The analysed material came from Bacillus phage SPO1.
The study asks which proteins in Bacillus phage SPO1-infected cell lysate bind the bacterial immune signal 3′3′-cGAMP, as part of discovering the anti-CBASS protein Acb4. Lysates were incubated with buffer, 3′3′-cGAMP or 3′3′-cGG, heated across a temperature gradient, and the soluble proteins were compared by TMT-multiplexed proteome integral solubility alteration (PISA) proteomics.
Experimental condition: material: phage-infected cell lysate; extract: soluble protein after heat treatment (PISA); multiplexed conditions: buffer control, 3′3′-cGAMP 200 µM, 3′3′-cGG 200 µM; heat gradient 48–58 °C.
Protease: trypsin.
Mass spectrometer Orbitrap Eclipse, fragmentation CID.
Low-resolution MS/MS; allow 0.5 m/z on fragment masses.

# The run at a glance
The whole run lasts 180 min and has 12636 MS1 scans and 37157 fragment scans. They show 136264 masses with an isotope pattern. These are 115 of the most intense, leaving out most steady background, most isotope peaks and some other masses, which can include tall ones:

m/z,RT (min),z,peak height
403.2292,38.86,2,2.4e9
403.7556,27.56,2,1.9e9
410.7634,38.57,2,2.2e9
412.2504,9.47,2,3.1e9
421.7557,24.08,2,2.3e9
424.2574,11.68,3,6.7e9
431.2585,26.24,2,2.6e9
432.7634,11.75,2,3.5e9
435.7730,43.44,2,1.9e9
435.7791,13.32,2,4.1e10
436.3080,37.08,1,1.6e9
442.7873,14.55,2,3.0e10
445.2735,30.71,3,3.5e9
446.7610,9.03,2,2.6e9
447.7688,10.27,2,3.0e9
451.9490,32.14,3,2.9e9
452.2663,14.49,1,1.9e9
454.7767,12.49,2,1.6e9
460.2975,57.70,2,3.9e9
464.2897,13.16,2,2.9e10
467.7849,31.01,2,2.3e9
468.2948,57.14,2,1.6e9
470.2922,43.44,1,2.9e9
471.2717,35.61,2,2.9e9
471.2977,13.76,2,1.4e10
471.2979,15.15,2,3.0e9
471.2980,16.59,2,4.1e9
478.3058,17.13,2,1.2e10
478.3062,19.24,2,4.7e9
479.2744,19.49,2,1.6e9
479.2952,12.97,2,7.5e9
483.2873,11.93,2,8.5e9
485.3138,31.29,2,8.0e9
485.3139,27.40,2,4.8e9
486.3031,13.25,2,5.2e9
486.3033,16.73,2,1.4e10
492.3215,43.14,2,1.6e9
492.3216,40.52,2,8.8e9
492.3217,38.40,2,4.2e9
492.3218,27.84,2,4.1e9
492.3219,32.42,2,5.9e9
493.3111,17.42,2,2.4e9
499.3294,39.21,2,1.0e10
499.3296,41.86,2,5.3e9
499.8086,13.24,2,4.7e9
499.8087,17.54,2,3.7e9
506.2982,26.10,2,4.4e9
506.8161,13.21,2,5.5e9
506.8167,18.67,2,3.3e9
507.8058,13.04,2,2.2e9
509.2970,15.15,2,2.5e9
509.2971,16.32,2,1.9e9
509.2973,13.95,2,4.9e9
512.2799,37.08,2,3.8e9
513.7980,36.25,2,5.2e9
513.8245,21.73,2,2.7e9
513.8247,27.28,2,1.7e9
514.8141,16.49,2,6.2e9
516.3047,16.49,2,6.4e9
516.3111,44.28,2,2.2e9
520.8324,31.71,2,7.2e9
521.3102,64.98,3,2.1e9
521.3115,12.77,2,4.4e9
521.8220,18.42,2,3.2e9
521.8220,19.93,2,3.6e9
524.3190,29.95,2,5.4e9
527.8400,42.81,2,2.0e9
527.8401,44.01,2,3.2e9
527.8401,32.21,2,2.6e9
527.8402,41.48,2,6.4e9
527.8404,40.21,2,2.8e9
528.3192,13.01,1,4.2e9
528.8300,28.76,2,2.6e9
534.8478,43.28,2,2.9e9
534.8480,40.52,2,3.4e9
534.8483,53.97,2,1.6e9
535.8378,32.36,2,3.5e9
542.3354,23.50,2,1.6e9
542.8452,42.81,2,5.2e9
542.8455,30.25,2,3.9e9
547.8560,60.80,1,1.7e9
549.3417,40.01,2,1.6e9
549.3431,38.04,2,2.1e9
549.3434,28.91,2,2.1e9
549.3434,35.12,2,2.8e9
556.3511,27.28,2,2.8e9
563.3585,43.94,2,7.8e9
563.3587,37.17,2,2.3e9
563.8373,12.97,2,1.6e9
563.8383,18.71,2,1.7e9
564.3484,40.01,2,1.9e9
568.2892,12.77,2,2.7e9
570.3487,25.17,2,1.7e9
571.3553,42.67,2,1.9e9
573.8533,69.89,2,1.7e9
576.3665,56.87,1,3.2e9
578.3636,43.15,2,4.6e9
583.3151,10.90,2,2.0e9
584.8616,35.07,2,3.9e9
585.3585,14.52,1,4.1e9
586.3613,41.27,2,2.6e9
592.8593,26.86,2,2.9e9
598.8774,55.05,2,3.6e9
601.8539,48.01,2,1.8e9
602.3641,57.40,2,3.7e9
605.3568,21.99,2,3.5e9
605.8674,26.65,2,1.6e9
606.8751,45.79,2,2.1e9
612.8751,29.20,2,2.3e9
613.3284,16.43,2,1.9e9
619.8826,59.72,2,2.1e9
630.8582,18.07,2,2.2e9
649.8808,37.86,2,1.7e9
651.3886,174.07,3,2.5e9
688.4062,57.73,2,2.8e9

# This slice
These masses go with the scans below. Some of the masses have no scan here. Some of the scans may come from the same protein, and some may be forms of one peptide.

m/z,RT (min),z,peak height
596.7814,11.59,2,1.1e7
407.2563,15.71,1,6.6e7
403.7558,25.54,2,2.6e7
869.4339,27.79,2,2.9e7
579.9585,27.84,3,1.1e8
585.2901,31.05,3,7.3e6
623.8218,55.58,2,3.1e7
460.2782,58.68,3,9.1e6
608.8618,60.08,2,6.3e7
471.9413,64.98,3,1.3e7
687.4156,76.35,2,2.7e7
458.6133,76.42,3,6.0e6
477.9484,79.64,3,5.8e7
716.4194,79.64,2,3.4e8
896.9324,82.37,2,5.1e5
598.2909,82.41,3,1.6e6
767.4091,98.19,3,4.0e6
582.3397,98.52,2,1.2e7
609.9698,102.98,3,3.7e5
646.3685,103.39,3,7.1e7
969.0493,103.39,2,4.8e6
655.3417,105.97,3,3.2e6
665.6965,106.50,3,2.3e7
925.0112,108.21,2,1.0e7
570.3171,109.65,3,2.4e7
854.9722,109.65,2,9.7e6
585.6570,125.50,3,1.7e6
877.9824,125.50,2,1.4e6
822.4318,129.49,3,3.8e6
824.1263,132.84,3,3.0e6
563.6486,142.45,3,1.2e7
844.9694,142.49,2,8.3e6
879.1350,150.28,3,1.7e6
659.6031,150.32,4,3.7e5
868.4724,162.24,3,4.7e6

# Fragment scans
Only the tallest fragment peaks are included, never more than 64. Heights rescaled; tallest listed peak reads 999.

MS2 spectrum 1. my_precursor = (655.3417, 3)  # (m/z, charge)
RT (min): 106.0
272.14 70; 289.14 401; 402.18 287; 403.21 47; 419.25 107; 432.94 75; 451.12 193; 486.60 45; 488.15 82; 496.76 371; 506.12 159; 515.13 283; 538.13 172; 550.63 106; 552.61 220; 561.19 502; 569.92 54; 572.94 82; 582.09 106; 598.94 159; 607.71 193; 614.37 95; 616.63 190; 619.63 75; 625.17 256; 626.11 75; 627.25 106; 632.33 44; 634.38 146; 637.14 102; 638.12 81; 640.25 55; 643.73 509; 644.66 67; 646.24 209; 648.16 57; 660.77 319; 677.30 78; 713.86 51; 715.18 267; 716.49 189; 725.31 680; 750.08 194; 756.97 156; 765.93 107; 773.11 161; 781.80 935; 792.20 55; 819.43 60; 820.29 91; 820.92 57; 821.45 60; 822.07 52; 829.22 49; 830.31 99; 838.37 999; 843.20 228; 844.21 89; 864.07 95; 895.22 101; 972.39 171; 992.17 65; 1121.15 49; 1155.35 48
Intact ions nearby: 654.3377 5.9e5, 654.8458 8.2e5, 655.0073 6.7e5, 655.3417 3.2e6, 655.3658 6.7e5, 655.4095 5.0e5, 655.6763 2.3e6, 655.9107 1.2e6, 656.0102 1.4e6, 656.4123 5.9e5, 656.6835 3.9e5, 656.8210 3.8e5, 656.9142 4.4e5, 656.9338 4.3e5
Likeliest peptide: [TMTpro]-NSPFNQEQAELLNR, probability 99%
Assignments:
- y2, 289.14
- y3, 402.18
- y3 M+1, 403.21
- b1, 419.25
- y8 2+, 486.60
- b2-H2O, 488.15
- b6 2+, 496.76
- b2, 506.12
- y4, 515.13
- y9 2+, 550.63
- b7 2+, 561.19
- y10 2+, 607.71
- b8 2+, 625.17
- y5-NH3, 627.25
- b9 2+, 660.77
- y6, 715.18
- b10 2+, 725.31
- b4, 750.08
- y13 2+ or b11-H2O 2+, 773.11
- b11 2+, 781.80
- b12-H2O 2+, 829.22
- b12 2+, 838.37
- y7, 843.20
- y7 M+1, 844.21
- b13 2+, 895.22
- y8, 972.39
- b6, 992.17

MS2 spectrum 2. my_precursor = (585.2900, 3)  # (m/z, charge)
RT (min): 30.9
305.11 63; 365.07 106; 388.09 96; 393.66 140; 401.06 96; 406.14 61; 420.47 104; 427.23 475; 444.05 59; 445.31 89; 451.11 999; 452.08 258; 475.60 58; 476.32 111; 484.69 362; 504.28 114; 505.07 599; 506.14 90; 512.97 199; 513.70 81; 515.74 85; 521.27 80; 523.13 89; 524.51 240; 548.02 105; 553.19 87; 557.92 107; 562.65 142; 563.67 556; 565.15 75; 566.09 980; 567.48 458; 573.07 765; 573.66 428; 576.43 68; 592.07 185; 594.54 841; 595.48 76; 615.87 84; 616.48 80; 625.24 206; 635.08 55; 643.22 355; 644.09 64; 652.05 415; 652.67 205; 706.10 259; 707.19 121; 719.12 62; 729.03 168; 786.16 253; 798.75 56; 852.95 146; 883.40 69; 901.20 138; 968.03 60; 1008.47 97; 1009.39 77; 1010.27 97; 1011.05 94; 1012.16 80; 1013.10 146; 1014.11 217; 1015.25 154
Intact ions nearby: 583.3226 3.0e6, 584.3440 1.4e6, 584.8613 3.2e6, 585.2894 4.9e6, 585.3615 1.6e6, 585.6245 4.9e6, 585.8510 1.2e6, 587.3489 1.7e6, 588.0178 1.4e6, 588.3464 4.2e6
Likeliest peptide: [TMTpro]-TVSNM[Oxidation]DGM[Dioxidation]DK[TMTpro], probability 90%
Assignments:
- y3 2+, 365.07
- y4 2+, 393.66
- b1, 406.14
- b5 2+, 427.23
- y1, 451.11
- y1 M+1, 452.08
- b6-H2O 2+, 475.60
- b6 2+, 484.69
- b2, 505.07
- b2 M+1, 506.14
- b7 2+, 512.97
- y6 2+, 524.51
- y2, 566.09
- b3, 592.07
- b8 2+, 594.54
- y8 2+, 625.24
- b9-H2O 2+, 643.22
- b9 2+, 652.05
- b4, 706.10
- b4 M+1, 707.19
- y3, 729.03
- y4, 786.16
- y5, 901.20

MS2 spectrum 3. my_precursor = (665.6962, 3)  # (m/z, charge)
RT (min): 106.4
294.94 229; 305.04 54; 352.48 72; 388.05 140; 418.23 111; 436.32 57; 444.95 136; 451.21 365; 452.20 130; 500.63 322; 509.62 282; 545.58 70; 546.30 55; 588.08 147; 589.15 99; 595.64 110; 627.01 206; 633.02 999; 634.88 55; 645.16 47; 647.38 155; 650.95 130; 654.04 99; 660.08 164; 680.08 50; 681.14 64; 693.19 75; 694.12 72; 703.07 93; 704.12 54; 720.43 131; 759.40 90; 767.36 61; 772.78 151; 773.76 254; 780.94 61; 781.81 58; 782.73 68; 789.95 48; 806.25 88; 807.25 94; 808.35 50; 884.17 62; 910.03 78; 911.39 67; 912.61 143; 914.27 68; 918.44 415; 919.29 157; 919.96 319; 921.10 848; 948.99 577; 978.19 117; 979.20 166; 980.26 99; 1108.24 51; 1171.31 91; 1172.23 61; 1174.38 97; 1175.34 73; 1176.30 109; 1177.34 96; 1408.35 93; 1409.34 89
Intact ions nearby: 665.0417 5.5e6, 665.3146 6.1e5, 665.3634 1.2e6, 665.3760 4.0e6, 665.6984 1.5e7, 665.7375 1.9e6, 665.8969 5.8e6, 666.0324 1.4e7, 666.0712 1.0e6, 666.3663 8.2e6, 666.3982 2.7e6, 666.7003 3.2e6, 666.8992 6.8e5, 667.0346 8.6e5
Likeliest peptide: [TMTpro]-LQFIGDENADHK[TMTpro], probability 99%
Assignments:
- b1, 418.23
- y1, 451.21
- y1 M+1, 452.20
- y6-NH3 2+ or y6-H2O 2+, 500.63
- y6 2+, 509.62
- b2, 546.30
- y2, 588.08
- y8 2+, 595.64
- b3, 693.19
- y3, 703.07
- b11 2+, 772.78
- b4, 806.25
- b6, 978.19

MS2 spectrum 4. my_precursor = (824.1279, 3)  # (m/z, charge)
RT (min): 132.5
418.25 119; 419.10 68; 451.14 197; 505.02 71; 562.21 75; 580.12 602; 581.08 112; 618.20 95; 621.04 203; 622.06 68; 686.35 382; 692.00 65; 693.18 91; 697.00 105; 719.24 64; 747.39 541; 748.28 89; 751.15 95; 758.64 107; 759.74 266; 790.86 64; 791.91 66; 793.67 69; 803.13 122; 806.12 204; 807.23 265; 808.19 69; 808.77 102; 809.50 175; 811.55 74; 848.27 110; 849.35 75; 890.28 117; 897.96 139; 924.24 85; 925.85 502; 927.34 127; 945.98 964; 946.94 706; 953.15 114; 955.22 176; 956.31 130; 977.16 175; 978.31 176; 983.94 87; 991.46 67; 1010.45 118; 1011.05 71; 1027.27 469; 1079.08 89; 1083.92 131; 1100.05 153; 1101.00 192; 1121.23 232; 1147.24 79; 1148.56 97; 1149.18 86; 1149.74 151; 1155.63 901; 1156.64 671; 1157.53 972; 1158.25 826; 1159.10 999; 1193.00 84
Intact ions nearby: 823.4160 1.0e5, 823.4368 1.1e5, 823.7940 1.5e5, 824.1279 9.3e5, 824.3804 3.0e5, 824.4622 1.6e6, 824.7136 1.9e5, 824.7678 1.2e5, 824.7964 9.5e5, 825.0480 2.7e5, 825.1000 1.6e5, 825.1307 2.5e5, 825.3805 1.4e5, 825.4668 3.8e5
Likeliest peptide: [TMTpro]-LSLTEETPAIRPYDEK[TMTpro], probability 99%
Assignments:
- b1, 418.25
- y1, 451.14
- b2, 505.02
- y2-H2O, 562.21
- y2, 580.12
- y2 M+1, 581.08
- b3, 618.20
- y9 2+, 697.00
- b4, 719.24
- y10 2+, 747.39
- b11 2+, 758.64
- b12 2+, 807.23
- y11 2+, 811.55
- b5, 848.27
- b5 M+1, 849.35
- b14 2+, 945.98
- y5, 955.22
- y5 M+1, 956.31
- b6, 977.16
- b15 2+, 1010.45
- y15 2+, 1027.27

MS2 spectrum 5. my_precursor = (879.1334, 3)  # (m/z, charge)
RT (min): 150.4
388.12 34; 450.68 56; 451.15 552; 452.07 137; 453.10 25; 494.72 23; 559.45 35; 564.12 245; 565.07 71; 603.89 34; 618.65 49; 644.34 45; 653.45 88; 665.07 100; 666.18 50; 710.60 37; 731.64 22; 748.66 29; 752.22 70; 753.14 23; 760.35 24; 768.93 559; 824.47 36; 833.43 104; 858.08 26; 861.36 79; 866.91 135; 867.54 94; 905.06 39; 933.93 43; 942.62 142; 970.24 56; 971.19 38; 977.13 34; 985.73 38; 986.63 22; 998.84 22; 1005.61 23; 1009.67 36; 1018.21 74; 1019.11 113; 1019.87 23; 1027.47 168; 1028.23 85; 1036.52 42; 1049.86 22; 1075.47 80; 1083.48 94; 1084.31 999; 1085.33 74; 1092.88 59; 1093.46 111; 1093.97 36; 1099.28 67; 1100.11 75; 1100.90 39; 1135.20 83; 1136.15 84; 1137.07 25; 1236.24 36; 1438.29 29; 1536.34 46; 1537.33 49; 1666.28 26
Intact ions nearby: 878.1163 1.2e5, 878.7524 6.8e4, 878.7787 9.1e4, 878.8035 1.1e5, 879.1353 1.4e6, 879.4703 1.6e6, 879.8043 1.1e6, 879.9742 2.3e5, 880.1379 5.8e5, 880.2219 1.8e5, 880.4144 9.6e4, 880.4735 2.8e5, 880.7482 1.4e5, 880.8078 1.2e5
Likeliest peptide: [TMTpro]-SIVTEATETSNVEW[Dioxidation]STLK[TMTpro], probability 90%
Assignments:
- y1, 451.15
- y1 M+1, 452.07
- y2, 564.12
- y2 M+1, 565.07
- b9 2+, 618.65
- b10-H2O 2+, 653.45
- y3, 665.07
- y3 M+1, 666.18
- y4, 752.22
- y4 M+1, 753.14
- b12 2+, 768.93
- b13 2+, 833.43
- b14 2+, 942.62
- y5, 970.24
- y5 M+1, 971.19
- b15 2+, 985.73
- b16-H2O 2+, 1027.47
- b16 2+, 1036.52
- b17-H2O 2+, 1084.31
- b17 2+, 1093.46
- y6, 1099.28
- b8, 1135.20
- b9, 1236.24

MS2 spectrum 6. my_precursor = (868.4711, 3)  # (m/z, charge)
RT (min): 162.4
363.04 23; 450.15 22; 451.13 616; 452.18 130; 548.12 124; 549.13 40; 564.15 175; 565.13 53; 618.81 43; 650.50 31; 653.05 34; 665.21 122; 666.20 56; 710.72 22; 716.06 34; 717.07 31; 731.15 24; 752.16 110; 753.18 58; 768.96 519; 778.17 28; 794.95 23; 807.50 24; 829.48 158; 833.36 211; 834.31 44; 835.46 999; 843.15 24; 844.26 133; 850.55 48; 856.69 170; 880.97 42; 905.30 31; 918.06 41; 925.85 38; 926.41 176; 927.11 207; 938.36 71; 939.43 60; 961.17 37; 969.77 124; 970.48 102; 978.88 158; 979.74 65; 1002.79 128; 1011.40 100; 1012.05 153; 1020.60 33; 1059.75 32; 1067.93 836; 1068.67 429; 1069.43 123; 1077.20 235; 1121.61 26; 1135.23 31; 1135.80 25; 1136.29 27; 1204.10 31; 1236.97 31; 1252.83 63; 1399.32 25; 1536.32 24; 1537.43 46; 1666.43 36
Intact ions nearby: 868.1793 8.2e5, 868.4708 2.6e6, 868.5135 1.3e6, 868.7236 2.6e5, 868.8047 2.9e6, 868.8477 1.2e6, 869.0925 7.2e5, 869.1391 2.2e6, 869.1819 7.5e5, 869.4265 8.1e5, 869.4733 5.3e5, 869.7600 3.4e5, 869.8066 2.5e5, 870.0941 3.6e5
Relative to scan 5, this peptide measures about 31.99 Da lighter. Shared peaks include that scan's b8, b9 2+, b12 2+, b13 2+, y1, y2, y3 and y4. Moved by the same mass, divided by the ion's charge: scan 5's b14 2+ to 926.41, b15 2+ to 969.77, b16 2+ to 1020.60, b17 2+ to 1077.20, y5 to 938.36.
Likeliest peptide: [TMTpro]-SIVTEATETSNVEWSTLK[TMTpro], probability 99%
Assignments:
- y1, 451.13
- y1 M+1, 452.18
- y2, 564.15
- y2 M+1, 565.13
- b9 2+, 618.81
- y3, 665.21
- y3 M+1, 666.20
- y4, 752.16
- y4 M+1, 753.18
- b12 2+, 768.96
- b13 2+, 833.36
- b6, 905.30
- b14 2+, 926.41
- y5, 938.36
- b15 2+, 969.77
- b16-H2O 2+, 1011.40
- b16 2+, 1020.60
- b17-H2O 2+, 1067.93
- b17 2+, 1077.20
- b8, 1135.23

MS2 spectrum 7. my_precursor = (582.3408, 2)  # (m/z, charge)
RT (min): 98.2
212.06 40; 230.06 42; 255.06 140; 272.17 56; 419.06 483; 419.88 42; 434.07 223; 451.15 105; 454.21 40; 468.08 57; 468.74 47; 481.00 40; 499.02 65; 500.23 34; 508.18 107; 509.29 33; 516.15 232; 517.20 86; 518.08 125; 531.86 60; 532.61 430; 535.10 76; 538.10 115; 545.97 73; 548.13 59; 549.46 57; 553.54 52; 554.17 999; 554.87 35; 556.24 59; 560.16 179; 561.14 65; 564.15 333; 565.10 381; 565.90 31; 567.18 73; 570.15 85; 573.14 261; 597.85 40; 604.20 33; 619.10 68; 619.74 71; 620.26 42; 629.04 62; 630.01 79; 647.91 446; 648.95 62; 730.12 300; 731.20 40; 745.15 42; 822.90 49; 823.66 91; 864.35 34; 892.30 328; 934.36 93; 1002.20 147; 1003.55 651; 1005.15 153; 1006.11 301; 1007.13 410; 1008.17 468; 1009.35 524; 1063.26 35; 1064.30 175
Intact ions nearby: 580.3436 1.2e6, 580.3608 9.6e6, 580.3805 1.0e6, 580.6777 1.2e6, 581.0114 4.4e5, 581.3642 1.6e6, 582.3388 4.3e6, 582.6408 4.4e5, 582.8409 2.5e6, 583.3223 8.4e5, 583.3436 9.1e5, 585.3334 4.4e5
Likeliest peptide: [TMTpro]-ETIPFPR, probability 98%
Assignments:
- y2-NH3, 255.06
- y3, 419.06
- y3 M+1, 419.88
- b1, 434.07
- y4-NH3, 499.02
- y4, 516.15
- b2-NH3, 518.08
- b2, 535.10
- precursor-H2O 2+, 573.14
- y6, 730.12
- y6 M+1, 731.20
- b4, 745.15
- a5, 864.35
- b5, 892.30

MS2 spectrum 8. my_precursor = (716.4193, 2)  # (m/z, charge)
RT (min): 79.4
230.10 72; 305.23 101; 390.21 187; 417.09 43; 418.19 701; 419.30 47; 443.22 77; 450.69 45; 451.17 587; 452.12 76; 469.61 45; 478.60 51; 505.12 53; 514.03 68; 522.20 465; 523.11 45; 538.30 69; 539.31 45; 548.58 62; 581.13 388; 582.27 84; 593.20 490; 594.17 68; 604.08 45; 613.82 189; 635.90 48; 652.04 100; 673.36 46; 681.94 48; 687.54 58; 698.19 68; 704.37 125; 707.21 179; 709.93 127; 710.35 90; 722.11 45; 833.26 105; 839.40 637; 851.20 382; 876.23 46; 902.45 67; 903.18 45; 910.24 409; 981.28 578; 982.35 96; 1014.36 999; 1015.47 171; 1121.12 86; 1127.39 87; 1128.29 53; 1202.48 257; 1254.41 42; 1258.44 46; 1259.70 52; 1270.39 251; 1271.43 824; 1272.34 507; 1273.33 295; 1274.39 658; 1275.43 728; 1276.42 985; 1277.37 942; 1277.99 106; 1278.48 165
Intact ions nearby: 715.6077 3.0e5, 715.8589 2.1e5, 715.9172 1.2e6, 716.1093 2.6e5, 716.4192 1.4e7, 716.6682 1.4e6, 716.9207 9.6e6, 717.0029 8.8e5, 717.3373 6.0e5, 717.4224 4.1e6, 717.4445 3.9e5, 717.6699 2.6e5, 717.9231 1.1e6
Likeliest peptide: [TMTpro]-LYEEAAK[TMTpro], probability 99%
Assignments:
- a1, 390.21
- b1, 418.19
- b1 M+1, 419.30
- y1, 451.17
- y1 M+1, 452.12
- y2-NH3, 505.12
- y2, 522.20
- y2 M+1, 523.11
- b2, 581.13
- b2 M+1, 582.27
- y3, 593.20
- y3 M+1, 594.17
- y4-H2O, 704.37
- precursor-H2O 2+, 707.21
- b3, 709.93
- y4, 722.11
- y5-H2O, 833.26
- b4, 839.40
- y5, 851.20
- b5, 910.24
- b6, 981.28
- b6 M+1, 982.35
- y6, 1014.36
- y6 M+1, 1015.47

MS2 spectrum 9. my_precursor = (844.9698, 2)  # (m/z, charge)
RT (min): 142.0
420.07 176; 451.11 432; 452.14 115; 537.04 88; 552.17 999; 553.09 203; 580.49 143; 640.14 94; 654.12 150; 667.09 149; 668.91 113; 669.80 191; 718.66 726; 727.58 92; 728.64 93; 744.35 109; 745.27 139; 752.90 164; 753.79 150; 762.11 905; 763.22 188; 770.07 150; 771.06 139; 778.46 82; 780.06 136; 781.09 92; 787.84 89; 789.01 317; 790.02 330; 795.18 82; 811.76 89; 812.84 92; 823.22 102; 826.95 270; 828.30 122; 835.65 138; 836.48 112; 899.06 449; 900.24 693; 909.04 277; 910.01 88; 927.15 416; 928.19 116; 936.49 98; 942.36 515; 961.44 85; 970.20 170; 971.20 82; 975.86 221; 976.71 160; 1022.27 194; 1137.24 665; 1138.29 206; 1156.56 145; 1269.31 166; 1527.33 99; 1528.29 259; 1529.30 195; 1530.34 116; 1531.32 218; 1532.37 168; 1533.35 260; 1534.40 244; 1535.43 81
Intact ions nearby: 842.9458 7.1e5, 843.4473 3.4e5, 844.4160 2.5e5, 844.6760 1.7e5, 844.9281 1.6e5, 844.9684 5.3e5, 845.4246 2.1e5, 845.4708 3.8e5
Likeliest peptide: [TMTpro]-DINDFLDTK[TMTpro], probability 99%
Assignments:
- b1, 420.07
- y1, 451.11
- y1 M+1, 452.14
- y2, 552.17
- y2 M+1, 553.09
- y3, 667.09
- b4, 762.11
- b4 M+1, 763.22
- y4, 780.06
- precursor-H2O 2+, 835.65
- b5, 909.04
- b5 M+1, 910.01
- y5, 927.15
- y5 M+1, 928.19
- b6, 1022.27
- b7, 1137.24
- b7 M+1, 1138.29
- y7, 1156.56
- y8, 1269.31

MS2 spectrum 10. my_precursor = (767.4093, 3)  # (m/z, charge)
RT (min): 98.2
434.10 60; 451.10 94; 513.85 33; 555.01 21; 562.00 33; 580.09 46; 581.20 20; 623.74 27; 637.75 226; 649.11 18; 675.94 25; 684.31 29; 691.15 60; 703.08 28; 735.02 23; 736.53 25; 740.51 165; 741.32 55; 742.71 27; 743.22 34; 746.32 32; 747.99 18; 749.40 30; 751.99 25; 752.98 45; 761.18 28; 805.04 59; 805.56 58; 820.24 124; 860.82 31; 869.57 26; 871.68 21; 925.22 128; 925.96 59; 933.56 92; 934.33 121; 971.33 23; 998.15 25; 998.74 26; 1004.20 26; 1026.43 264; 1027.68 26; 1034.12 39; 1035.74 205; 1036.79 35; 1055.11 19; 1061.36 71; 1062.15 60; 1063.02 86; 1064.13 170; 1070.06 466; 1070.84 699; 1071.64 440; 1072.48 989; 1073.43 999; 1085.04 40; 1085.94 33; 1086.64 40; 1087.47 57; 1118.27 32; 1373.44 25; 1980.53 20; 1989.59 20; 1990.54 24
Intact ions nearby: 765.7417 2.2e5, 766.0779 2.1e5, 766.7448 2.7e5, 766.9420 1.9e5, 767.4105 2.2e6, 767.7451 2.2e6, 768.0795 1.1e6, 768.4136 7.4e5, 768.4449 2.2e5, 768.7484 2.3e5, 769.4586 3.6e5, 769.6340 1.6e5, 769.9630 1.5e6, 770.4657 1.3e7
Likeliest peptide: [TMTpro]-EQEELANRPWYEK[TMTpro], probability 99%
Assignments:
- b1, 434.10
- y1, 451.10
- y5 2+, 513.85
- b8 2+, 637.75
- y8 2+, 684.31
- b3, 691.15
- y9 2+, 740.51
- y3, 743.22
- y10 2+, 805.56
- b4, 820.24
- b12 2+, 925.22
- y12 2+, 934.33
- y5, 1026.43

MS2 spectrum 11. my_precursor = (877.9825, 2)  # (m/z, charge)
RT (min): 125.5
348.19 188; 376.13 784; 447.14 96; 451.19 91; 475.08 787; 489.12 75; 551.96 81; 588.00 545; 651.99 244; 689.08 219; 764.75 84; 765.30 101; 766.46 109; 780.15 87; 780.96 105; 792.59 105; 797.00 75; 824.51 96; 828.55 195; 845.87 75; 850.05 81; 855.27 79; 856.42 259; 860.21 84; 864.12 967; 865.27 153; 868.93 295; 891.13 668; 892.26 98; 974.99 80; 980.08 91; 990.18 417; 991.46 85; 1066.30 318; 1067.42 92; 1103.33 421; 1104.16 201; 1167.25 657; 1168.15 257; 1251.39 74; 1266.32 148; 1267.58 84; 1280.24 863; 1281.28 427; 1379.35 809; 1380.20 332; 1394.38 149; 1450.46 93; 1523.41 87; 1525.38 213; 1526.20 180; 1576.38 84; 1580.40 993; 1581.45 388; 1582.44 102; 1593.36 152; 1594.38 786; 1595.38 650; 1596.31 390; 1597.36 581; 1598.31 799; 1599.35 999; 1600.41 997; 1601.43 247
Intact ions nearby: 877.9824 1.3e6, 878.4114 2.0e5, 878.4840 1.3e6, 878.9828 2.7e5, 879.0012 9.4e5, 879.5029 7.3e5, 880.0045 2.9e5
Likeliest peptide: [TMTpro]-AVLTSDVLYQADR, probability 99%
Assignments:
- b1, 376.13
- a2, 447.14
- b2, 475.08
- y4, 489.12
- b3, 588.00
- y5, 651.99
- b4, 689.08
- y6, 765.30
- y7, 864.12
- y7 M+1, 865.27
- precursor-H2O 2+, 868.93
- b6, 891.13
- b6 M+1, 892.26
- b7, 990.18
- y9, 1066.30
- y9 M+1, 1067.42
- b8, 1103.33
- b8 M+1, 1104.16
- y10, 1167.25
- y10 M+1, 1168.15
- b9, 1266.32
- y11, 1280.24
- y11 M+1, 1281.28
- y12, 1379.35
- y12 M+1, 1380.20
- b10, 1394.38
- b12, 1580.40
- b12 M+1, 1581.45

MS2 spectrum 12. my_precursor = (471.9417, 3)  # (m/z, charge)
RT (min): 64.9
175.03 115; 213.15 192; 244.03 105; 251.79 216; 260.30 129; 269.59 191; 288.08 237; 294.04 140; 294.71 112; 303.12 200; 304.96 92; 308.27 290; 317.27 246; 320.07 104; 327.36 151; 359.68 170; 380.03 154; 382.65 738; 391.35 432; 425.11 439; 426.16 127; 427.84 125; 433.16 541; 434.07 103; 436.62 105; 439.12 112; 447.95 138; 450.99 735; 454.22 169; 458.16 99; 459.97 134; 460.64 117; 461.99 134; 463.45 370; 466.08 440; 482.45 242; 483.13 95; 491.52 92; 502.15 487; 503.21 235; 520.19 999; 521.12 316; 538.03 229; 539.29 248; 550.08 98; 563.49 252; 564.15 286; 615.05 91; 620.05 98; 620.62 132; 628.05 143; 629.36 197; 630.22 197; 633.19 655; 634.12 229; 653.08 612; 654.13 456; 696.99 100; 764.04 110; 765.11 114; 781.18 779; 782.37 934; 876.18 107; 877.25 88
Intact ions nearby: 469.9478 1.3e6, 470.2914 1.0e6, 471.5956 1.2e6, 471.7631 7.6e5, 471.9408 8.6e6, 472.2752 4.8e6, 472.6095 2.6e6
Likeliest peptide: [TMTpro]-QSIQDIHIR, probability 99%
Assignments:
- y1, 175.03
- y3 2+, 213.15
- y4 2+, 269.59
- y2, 288.08
- y6 2+, 391.35
- y3, 425.11
- y3 M+1, 426.16
- b1, 433.16
- b1 M+1, 434.07
- precursor-H2O 3+, 466.08
- b2-H2O, 502.15
- b2, 520.19
- b2 M+1, 521.12
- b7 2+, 564.15
- b3, 633.19
- b3 M+1, 634.12
- y5, 653.08
- y6, 781.18

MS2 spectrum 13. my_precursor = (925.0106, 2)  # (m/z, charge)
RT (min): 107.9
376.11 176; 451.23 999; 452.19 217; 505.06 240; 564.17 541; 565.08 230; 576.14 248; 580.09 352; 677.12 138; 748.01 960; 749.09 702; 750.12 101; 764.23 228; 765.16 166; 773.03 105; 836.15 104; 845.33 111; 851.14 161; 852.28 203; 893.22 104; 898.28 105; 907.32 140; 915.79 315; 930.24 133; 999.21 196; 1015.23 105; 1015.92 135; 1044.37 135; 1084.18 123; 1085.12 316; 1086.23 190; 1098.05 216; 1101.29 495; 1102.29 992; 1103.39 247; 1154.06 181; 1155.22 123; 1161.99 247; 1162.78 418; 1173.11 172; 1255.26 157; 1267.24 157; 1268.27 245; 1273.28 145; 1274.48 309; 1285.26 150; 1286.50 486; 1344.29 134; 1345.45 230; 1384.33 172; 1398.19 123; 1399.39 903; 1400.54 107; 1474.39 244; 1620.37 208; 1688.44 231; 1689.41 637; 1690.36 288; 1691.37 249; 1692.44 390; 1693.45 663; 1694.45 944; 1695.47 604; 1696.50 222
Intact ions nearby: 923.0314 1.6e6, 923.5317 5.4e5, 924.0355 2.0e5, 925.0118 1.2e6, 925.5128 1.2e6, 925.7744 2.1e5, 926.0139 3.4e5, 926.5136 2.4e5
Likeliest peptide: [TMTpro]-AEAGDSYSSILK[TMTpro], probability 99%
Assignments:
- b1, 376.11
- y1, 451.23
- y1 M+1, 452.19
- b2, 505.06
- y2, 564.17
- y2 M+1, 565.08
- b3, 576.14
- y3, 677.12
- b5, 748.01
- y4, 764.23
- y5, 851.14
- precursor-H2O 2+, 915.79
- b8, 1085.12
- b8 M+1, 1086.23
- y7, 1101.29
- b10-H2O, 1267.24
- y9, 1273.28
- b10, 1285.26
- y10, 1344.29

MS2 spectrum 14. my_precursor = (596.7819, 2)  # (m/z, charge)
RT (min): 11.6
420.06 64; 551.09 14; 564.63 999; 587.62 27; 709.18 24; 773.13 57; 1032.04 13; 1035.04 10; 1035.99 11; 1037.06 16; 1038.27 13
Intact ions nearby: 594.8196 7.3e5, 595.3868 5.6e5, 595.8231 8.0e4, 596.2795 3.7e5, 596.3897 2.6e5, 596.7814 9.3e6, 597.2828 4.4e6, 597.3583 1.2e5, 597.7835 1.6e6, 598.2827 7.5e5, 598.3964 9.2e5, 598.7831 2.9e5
Likeliest peptide: [TMTpro]-DYGM[Oxidation]GSSR, probability 60%
Assignments:
- b1, 420.06
- precursor-H2O 2+, 587.62
- y7, 773.13

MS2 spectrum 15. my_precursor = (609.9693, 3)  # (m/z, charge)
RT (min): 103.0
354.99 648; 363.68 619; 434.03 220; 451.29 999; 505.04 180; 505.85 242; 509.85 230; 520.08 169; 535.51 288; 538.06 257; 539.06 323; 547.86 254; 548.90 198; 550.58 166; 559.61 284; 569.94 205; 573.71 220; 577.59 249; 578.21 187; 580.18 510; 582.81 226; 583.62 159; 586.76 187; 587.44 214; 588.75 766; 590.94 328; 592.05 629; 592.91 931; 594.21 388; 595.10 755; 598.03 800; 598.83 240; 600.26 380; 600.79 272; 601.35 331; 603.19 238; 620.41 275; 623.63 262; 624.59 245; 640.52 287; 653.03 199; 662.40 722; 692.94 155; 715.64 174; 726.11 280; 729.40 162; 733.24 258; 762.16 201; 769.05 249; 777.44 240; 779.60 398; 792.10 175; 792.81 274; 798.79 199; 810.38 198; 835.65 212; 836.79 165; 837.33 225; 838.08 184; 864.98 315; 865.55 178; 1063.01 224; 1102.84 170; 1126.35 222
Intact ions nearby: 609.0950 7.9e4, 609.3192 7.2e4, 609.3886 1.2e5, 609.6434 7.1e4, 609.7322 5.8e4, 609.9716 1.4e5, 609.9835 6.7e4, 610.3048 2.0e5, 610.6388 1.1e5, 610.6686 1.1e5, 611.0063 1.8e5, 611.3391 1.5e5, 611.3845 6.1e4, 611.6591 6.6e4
Likeliest peptide: [TMTpro]-AEFGTYEHEWVR, probability 90%
Assignments:
- y5 2+, 363.68
- y7 2+, 509.85
- y9 2+, 588.75
- b8 2+, 620.41
- y10 2+, 662.40
- b10-H2O 2+, 769.05
- b5, 810.38

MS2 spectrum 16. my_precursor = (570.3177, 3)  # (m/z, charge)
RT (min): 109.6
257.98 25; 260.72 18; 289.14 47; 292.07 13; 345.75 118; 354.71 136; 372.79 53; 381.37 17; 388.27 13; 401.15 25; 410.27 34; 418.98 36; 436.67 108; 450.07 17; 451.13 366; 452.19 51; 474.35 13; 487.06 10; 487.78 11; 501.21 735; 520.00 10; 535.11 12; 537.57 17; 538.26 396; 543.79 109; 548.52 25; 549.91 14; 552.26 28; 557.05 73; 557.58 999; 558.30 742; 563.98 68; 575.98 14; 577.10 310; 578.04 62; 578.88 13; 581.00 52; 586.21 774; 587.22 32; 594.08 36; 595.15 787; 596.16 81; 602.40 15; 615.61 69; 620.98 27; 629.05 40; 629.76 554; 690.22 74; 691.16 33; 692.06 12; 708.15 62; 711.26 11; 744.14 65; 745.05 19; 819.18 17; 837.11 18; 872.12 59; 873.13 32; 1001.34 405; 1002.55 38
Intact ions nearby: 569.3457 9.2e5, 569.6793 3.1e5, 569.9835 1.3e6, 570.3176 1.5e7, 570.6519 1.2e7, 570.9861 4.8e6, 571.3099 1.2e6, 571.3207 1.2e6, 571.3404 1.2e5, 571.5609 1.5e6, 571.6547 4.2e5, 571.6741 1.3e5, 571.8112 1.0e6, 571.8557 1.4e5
Likeliest peptide: [TMTpro]-EFYQEIGSK[TMTpro], probability 99%
Assignments:
- y4-H2O 2+, 345.75
- y4 2+, 354.71
- y5 2+, 418.98
- b4 2+, 436.67
- y1, 451.13
- y1 M+1, 452.19
- b5 2+, 501.21
- y2, 538.26
- b6 2+, 557.58
- b7-H2O 2+ or y3-H2O, 577.10
- b2, 581.00
- b7 2+, 586.21
- y3, 595.15
- y3 M+1, 596.16
- b8 2+, 629.76
- y4-H2O, 690.22
- y4-H2O M+1, 691.16
- y4, 708.15
- b3, 744.14
- b3 M+1, 745.05
- b4, 872.12
- b4 M+1, 873.13
- b5, 1001.34

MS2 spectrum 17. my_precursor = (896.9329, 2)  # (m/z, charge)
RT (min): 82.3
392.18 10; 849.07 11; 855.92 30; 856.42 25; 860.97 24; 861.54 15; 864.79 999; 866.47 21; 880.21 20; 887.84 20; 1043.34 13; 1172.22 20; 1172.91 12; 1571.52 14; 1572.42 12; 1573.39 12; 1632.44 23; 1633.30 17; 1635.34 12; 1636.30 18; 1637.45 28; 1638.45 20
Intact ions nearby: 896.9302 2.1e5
Likeliest peptide: [TMTpro]-SFNNIYEM[Oxidation]ANNR, probability 90%
Assignments:
- b6, 1043.34

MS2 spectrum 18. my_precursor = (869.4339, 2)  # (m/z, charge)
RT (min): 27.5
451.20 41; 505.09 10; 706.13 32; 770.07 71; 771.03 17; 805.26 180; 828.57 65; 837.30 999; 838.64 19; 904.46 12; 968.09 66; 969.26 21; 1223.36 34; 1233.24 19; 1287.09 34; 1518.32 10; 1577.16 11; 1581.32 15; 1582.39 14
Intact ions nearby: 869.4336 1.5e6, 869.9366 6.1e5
Compared with scan 2, the neutral mass is about 15.99 Da lighter. The peaks in common include scan 2's b2, b4 and y1. Moved by the same mass: scan 2's y4 to 770.07.
Likeliest peptide: [TMTpro]-TVSNM[Oxidation]DGM[Oxidation]DK[TMTpro], probability 90%
Assignments:
- y1, 451.20
- b2, 505.09
- b4, 706.13
- y4, 770.07
- y4 M+1, 771.03
- b6, 968.09
- b6 M+1, 969.26
- b9, 1287.09

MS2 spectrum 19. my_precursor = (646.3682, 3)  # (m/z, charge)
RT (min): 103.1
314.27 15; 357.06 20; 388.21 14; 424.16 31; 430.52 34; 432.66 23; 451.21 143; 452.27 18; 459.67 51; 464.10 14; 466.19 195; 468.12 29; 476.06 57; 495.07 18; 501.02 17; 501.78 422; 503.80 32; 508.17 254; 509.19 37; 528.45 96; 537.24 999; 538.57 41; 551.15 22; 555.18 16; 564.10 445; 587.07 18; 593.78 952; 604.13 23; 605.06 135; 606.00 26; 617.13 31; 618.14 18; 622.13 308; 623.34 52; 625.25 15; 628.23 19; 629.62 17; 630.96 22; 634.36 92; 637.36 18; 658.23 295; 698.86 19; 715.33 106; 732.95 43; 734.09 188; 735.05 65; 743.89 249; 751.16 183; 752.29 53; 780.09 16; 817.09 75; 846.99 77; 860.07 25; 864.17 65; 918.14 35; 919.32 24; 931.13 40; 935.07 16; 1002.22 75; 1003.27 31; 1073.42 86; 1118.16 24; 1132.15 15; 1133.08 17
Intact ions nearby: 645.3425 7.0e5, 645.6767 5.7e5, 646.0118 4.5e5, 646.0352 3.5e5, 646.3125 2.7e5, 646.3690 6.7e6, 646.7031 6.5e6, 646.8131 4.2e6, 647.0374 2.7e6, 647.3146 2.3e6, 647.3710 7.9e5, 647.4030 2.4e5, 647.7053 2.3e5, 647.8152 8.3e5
Likeliest peptide: [TMTpro]-AGAIDQAAALENGK[TMTpro], probability 99%
Assignments:
- y5 2+, 432.66
- y1, 451.21
- y1 M+1, 452.27
- b7 2+, 466.19
- y6 2+, 468.12
- a3, 476.06
- b8 2+, 501.78
- y7 2+, 503.80
- y2, 508.17
- y2 M+1, 509.19
- b9 2+, 537.24
- b10 2+, 593.78
- y3-H2O, 604.13
- y3-NH3, 605.06
- y3-NH3 M+1, 606.00
- b4, 617.13
- y3, 622.13
- b11 2+, 658.23
- b12 2+, 715.33
- y4-NH3, 734.09
- y4-NH3 M+1, 735.05
- b13 2+ or y12-H2O 2+, 743.89
- y4, 751.16
- y4 M+1, 752.29
- b6, 860.07
- y5, 864.17
- b7, 931.13
- b8, 1002.22
- b8 M+1, 1003.27
- b9, 1073.42

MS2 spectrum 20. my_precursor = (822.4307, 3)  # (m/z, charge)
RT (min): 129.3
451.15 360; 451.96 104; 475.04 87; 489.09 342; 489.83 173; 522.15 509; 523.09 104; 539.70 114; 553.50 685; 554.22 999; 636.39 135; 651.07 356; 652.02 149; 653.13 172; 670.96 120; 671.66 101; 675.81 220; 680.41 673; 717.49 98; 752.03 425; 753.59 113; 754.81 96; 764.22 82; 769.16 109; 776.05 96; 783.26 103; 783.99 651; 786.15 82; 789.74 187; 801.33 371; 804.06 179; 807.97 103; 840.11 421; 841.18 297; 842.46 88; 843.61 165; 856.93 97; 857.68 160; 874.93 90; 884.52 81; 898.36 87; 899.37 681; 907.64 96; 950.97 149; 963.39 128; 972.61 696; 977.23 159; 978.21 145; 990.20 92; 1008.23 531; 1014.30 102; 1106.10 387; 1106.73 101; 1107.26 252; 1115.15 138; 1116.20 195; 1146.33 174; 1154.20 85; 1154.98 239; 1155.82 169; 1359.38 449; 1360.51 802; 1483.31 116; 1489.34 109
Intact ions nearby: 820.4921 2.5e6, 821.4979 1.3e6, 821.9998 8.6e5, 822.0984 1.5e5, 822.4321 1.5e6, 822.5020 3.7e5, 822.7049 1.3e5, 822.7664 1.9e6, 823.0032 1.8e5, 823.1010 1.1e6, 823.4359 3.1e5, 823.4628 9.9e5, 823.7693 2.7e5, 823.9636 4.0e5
Likeliest peptide: [TMTpro]-TVTYAHEPFTDFTEAK[TMTpro], probability 99%
Assignments:
- y1, 451.15
- y1 M+1, 451.96
- b6 2+, 489.09
- y2, 522.15
- y2 M+1, 523.09
- b7 2+, 553.50
- y3, 651.07
- y3 M+1, 652.02
- b9 2+, 675.81
- y9 2+, 680.41
- y4, 752.03
- b4, 769.16
- b11 2+, 783.99
- b5, 840.11
- y5, 899.37
- b13 2+, 907.64
- b14-H2O 2+, 963.39
- b14 2+, 972.61
- b6, 977.23
- b15 2+, 1008.23
- y6, 1014.30
- b7, 1106.10
- y7, 1115.15
- y9, 1359.38

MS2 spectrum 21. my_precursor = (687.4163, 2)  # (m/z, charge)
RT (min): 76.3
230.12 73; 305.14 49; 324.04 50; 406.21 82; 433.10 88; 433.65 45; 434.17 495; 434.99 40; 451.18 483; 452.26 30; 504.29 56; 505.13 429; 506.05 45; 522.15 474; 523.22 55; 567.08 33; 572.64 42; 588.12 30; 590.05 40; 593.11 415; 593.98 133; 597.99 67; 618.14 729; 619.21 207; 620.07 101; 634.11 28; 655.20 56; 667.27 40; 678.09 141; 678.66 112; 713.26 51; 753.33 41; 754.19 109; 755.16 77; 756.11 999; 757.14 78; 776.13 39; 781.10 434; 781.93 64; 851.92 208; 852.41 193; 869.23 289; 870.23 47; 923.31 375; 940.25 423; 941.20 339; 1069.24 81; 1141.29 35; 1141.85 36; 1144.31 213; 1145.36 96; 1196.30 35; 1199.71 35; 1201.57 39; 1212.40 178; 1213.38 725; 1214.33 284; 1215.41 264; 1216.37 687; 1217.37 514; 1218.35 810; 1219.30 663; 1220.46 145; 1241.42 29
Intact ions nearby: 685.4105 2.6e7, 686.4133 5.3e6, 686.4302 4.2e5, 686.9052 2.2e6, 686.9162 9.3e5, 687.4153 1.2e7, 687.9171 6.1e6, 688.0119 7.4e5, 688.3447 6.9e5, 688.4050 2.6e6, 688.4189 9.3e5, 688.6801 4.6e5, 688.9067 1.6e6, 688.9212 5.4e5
Likeliest peptide: [TMTpro]-EAIYAAK[TMTpro], probability 99%
Assignments:
- a1, 406.21
- y1-H2O, 433.10
- b1, 434.17
- b1 M+1, 434.99
- y1, 451.18
- y1 M+1, 452.26
- b2, 505.13
- b2 M+1, 506.05
- y2, 522.15
- y2 M+1, 523.22
- a3, 590.05
- y3, 593.11
- y3 M+1, 593.98
- b3, 618.14
- b3 M+1, 619.21
- precursor-H2O 2+, 678.09
- a4, 753.33
- y4, 756.11
- y4 M+1, 757.14
- b4, 781.10
- b4 M+1, 781.93
- b5, 852.41
- y5, 869.23
- y5 M+1, 870.23
- b6, 923.31
- y6, 940.25

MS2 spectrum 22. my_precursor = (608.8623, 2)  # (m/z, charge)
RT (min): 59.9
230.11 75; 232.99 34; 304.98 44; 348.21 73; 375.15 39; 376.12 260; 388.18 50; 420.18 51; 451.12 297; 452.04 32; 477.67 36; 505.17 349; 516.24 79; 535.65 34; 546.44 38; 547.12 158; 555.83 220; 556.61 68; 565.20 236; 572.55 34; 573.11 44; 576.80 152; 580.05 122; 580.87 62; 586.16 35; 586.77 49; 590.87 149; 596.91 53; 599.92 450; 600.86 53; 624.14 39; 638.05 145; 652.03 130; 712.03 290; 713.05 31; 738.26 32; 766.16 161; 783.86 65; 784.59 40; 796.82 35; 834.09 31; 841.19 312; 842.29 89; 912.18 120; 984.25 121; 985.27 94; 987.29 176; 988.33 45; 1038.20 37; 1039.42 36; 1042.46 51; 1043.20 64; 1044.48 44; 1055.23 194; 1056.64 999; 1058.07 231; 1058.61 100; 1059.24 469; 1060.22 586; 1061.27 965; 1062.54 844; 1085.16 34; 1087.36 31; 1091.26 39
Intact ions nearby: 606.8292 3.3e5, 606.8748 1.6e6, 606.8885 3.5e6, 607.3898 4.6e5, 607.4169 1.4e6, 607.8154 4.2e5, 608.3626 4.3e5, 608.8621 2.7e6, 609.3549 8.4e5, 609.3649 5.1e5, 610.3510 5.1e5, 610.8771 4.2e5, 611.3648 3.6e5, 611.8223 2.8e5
Likeliest peptide: no peptide assigned

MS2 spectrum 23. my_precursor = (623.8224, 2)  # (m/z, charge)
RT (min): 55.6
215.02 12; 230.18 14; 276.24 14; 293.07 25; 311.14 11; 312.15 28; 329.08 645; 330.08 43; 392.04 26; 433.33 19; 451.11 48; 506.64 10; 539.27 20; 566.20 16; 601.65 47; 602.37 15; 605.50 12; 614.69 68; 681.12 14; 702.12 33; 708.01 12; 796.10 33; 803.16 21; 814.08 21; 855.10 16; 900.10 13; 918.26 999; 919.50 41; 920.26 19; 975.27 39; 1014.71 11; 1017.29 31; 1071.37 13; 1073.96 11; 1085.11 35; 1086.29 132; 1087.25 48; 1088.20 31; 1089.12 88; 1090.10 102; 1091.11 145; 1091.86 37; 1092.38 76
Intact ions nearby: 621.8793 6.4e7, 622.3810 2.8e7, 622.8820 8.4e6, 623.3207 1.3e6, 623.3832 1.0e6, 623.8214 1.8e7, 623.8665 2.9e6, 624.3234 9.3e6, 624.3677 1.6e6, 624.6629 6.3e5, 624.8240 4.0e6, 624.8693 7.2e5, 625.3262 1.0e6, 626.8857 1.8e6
Likeliest peptide: [TMTpro]-SFYTDGPR, probability 99%
Assignments:
- y3, 329.08
- b1, 392.04
- precursor-H2O 2+, 614.69
- b3, 702.12
- b4, 803.16
- b5, 918.26
- b6, 975.27

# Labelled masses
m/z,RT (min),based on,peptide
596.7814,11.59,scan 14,[TMTpro]-DYGM[Oxidation]GSSR (uncertain)
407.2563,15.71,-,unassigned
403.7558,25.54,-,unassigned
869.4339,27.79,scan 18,[TMTpro]-TVSNM[Oxidation]DGM[Oxidation]DK[TMTpro]
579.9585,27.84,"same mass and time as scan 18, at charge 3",[TMTpro]-TVSNM[Oxidation]DGM[Oxidation]DK[TMTpro]
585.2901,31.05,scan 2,[TMTpro]-TVSNM[Oxidation]DGM[Dioxidation]DK[TMTpro]
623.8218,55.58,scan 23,[TMTpro]-SFYTDGPR
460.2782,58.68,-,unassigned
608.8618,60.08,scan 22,unassigned
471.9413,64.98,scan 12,[TMTpro]-QSIQDIHIR
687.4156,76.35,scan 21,[TMTpro]-EAIYAAK[TMTpro]
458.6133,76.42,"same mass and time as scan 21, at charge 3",[TMTpro]-EAIYAAK[TMTpro]
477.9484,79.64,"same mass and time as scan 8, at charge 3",[TMTpro]-LYEEAAK[TMTpro]
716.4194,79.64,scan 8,[TMTpro]-LYEEAAK[TMTpro]
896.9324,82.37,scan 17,[TMTpro]-SFNNIYEM[Oxidation]ANNR
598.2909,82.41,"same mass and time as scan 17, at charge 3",[TMTpro]-SFNNIYEM[Oxidation]ANNR
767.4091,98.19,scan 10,[TMTpro]-EQEELANRPWYEK[TMTpro]
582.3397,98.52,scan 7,[TMTpro]-ETIPFPR
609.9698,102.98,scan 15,[TMTpro]-AEFGTYEHEWVR
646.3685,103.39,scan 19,[TMTpro]-AGAIDQAAALENGK[TMTpro]
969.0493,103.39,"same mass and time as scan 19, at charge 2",[TMTpro]-AGAIDQAAALENGK[TMTpro]
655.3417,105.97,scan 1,[TMTpro]-NSPFNQEQAELLNR
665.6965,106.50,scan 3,[TMTpro]-LQFIGDENADHK[TMTpro]
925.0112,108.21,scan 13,[TMTpro]-AEAGDSYSSILK[TMTpro]
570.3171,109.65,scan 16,[TMTpro]-EFYQEIGSK[TMTpro]
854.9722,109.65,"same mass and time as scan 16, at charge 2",[TMTpro]-EFYQEIGSK[TMTpro]
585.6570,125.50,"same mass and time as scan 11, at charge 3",[TMTpro]-AVLTSDVLYQADR
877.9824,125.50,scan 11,[TMTpro]-AVLTSDVLYQADR
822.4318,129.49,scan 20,[TMTpro]-TVTYAHEPFTDFTEAK[TMTpro]
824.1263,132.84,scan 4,[TMTpro]-LSLTEETPAIRPYDEK[TMTpro]
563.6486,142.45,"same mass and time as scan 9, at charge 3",[TMTpro]-DINDFLDTK[TMTpro]
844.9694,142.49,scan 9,[TMTpro]-DINDFLDTK[TMTpro]
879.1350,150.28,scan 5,[TMTpro]-SIVTEATETSNVEW[Dioxidation]STLK[TMTpro]
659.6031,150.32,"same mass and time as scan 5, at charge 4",[TMTpro]-SIVTEATETSNVEW[Dioxidation]STLK[TMTpro]
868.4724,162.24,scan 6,[TMTpro]-SIVTEATETSNVEWSTLK[TMTpro]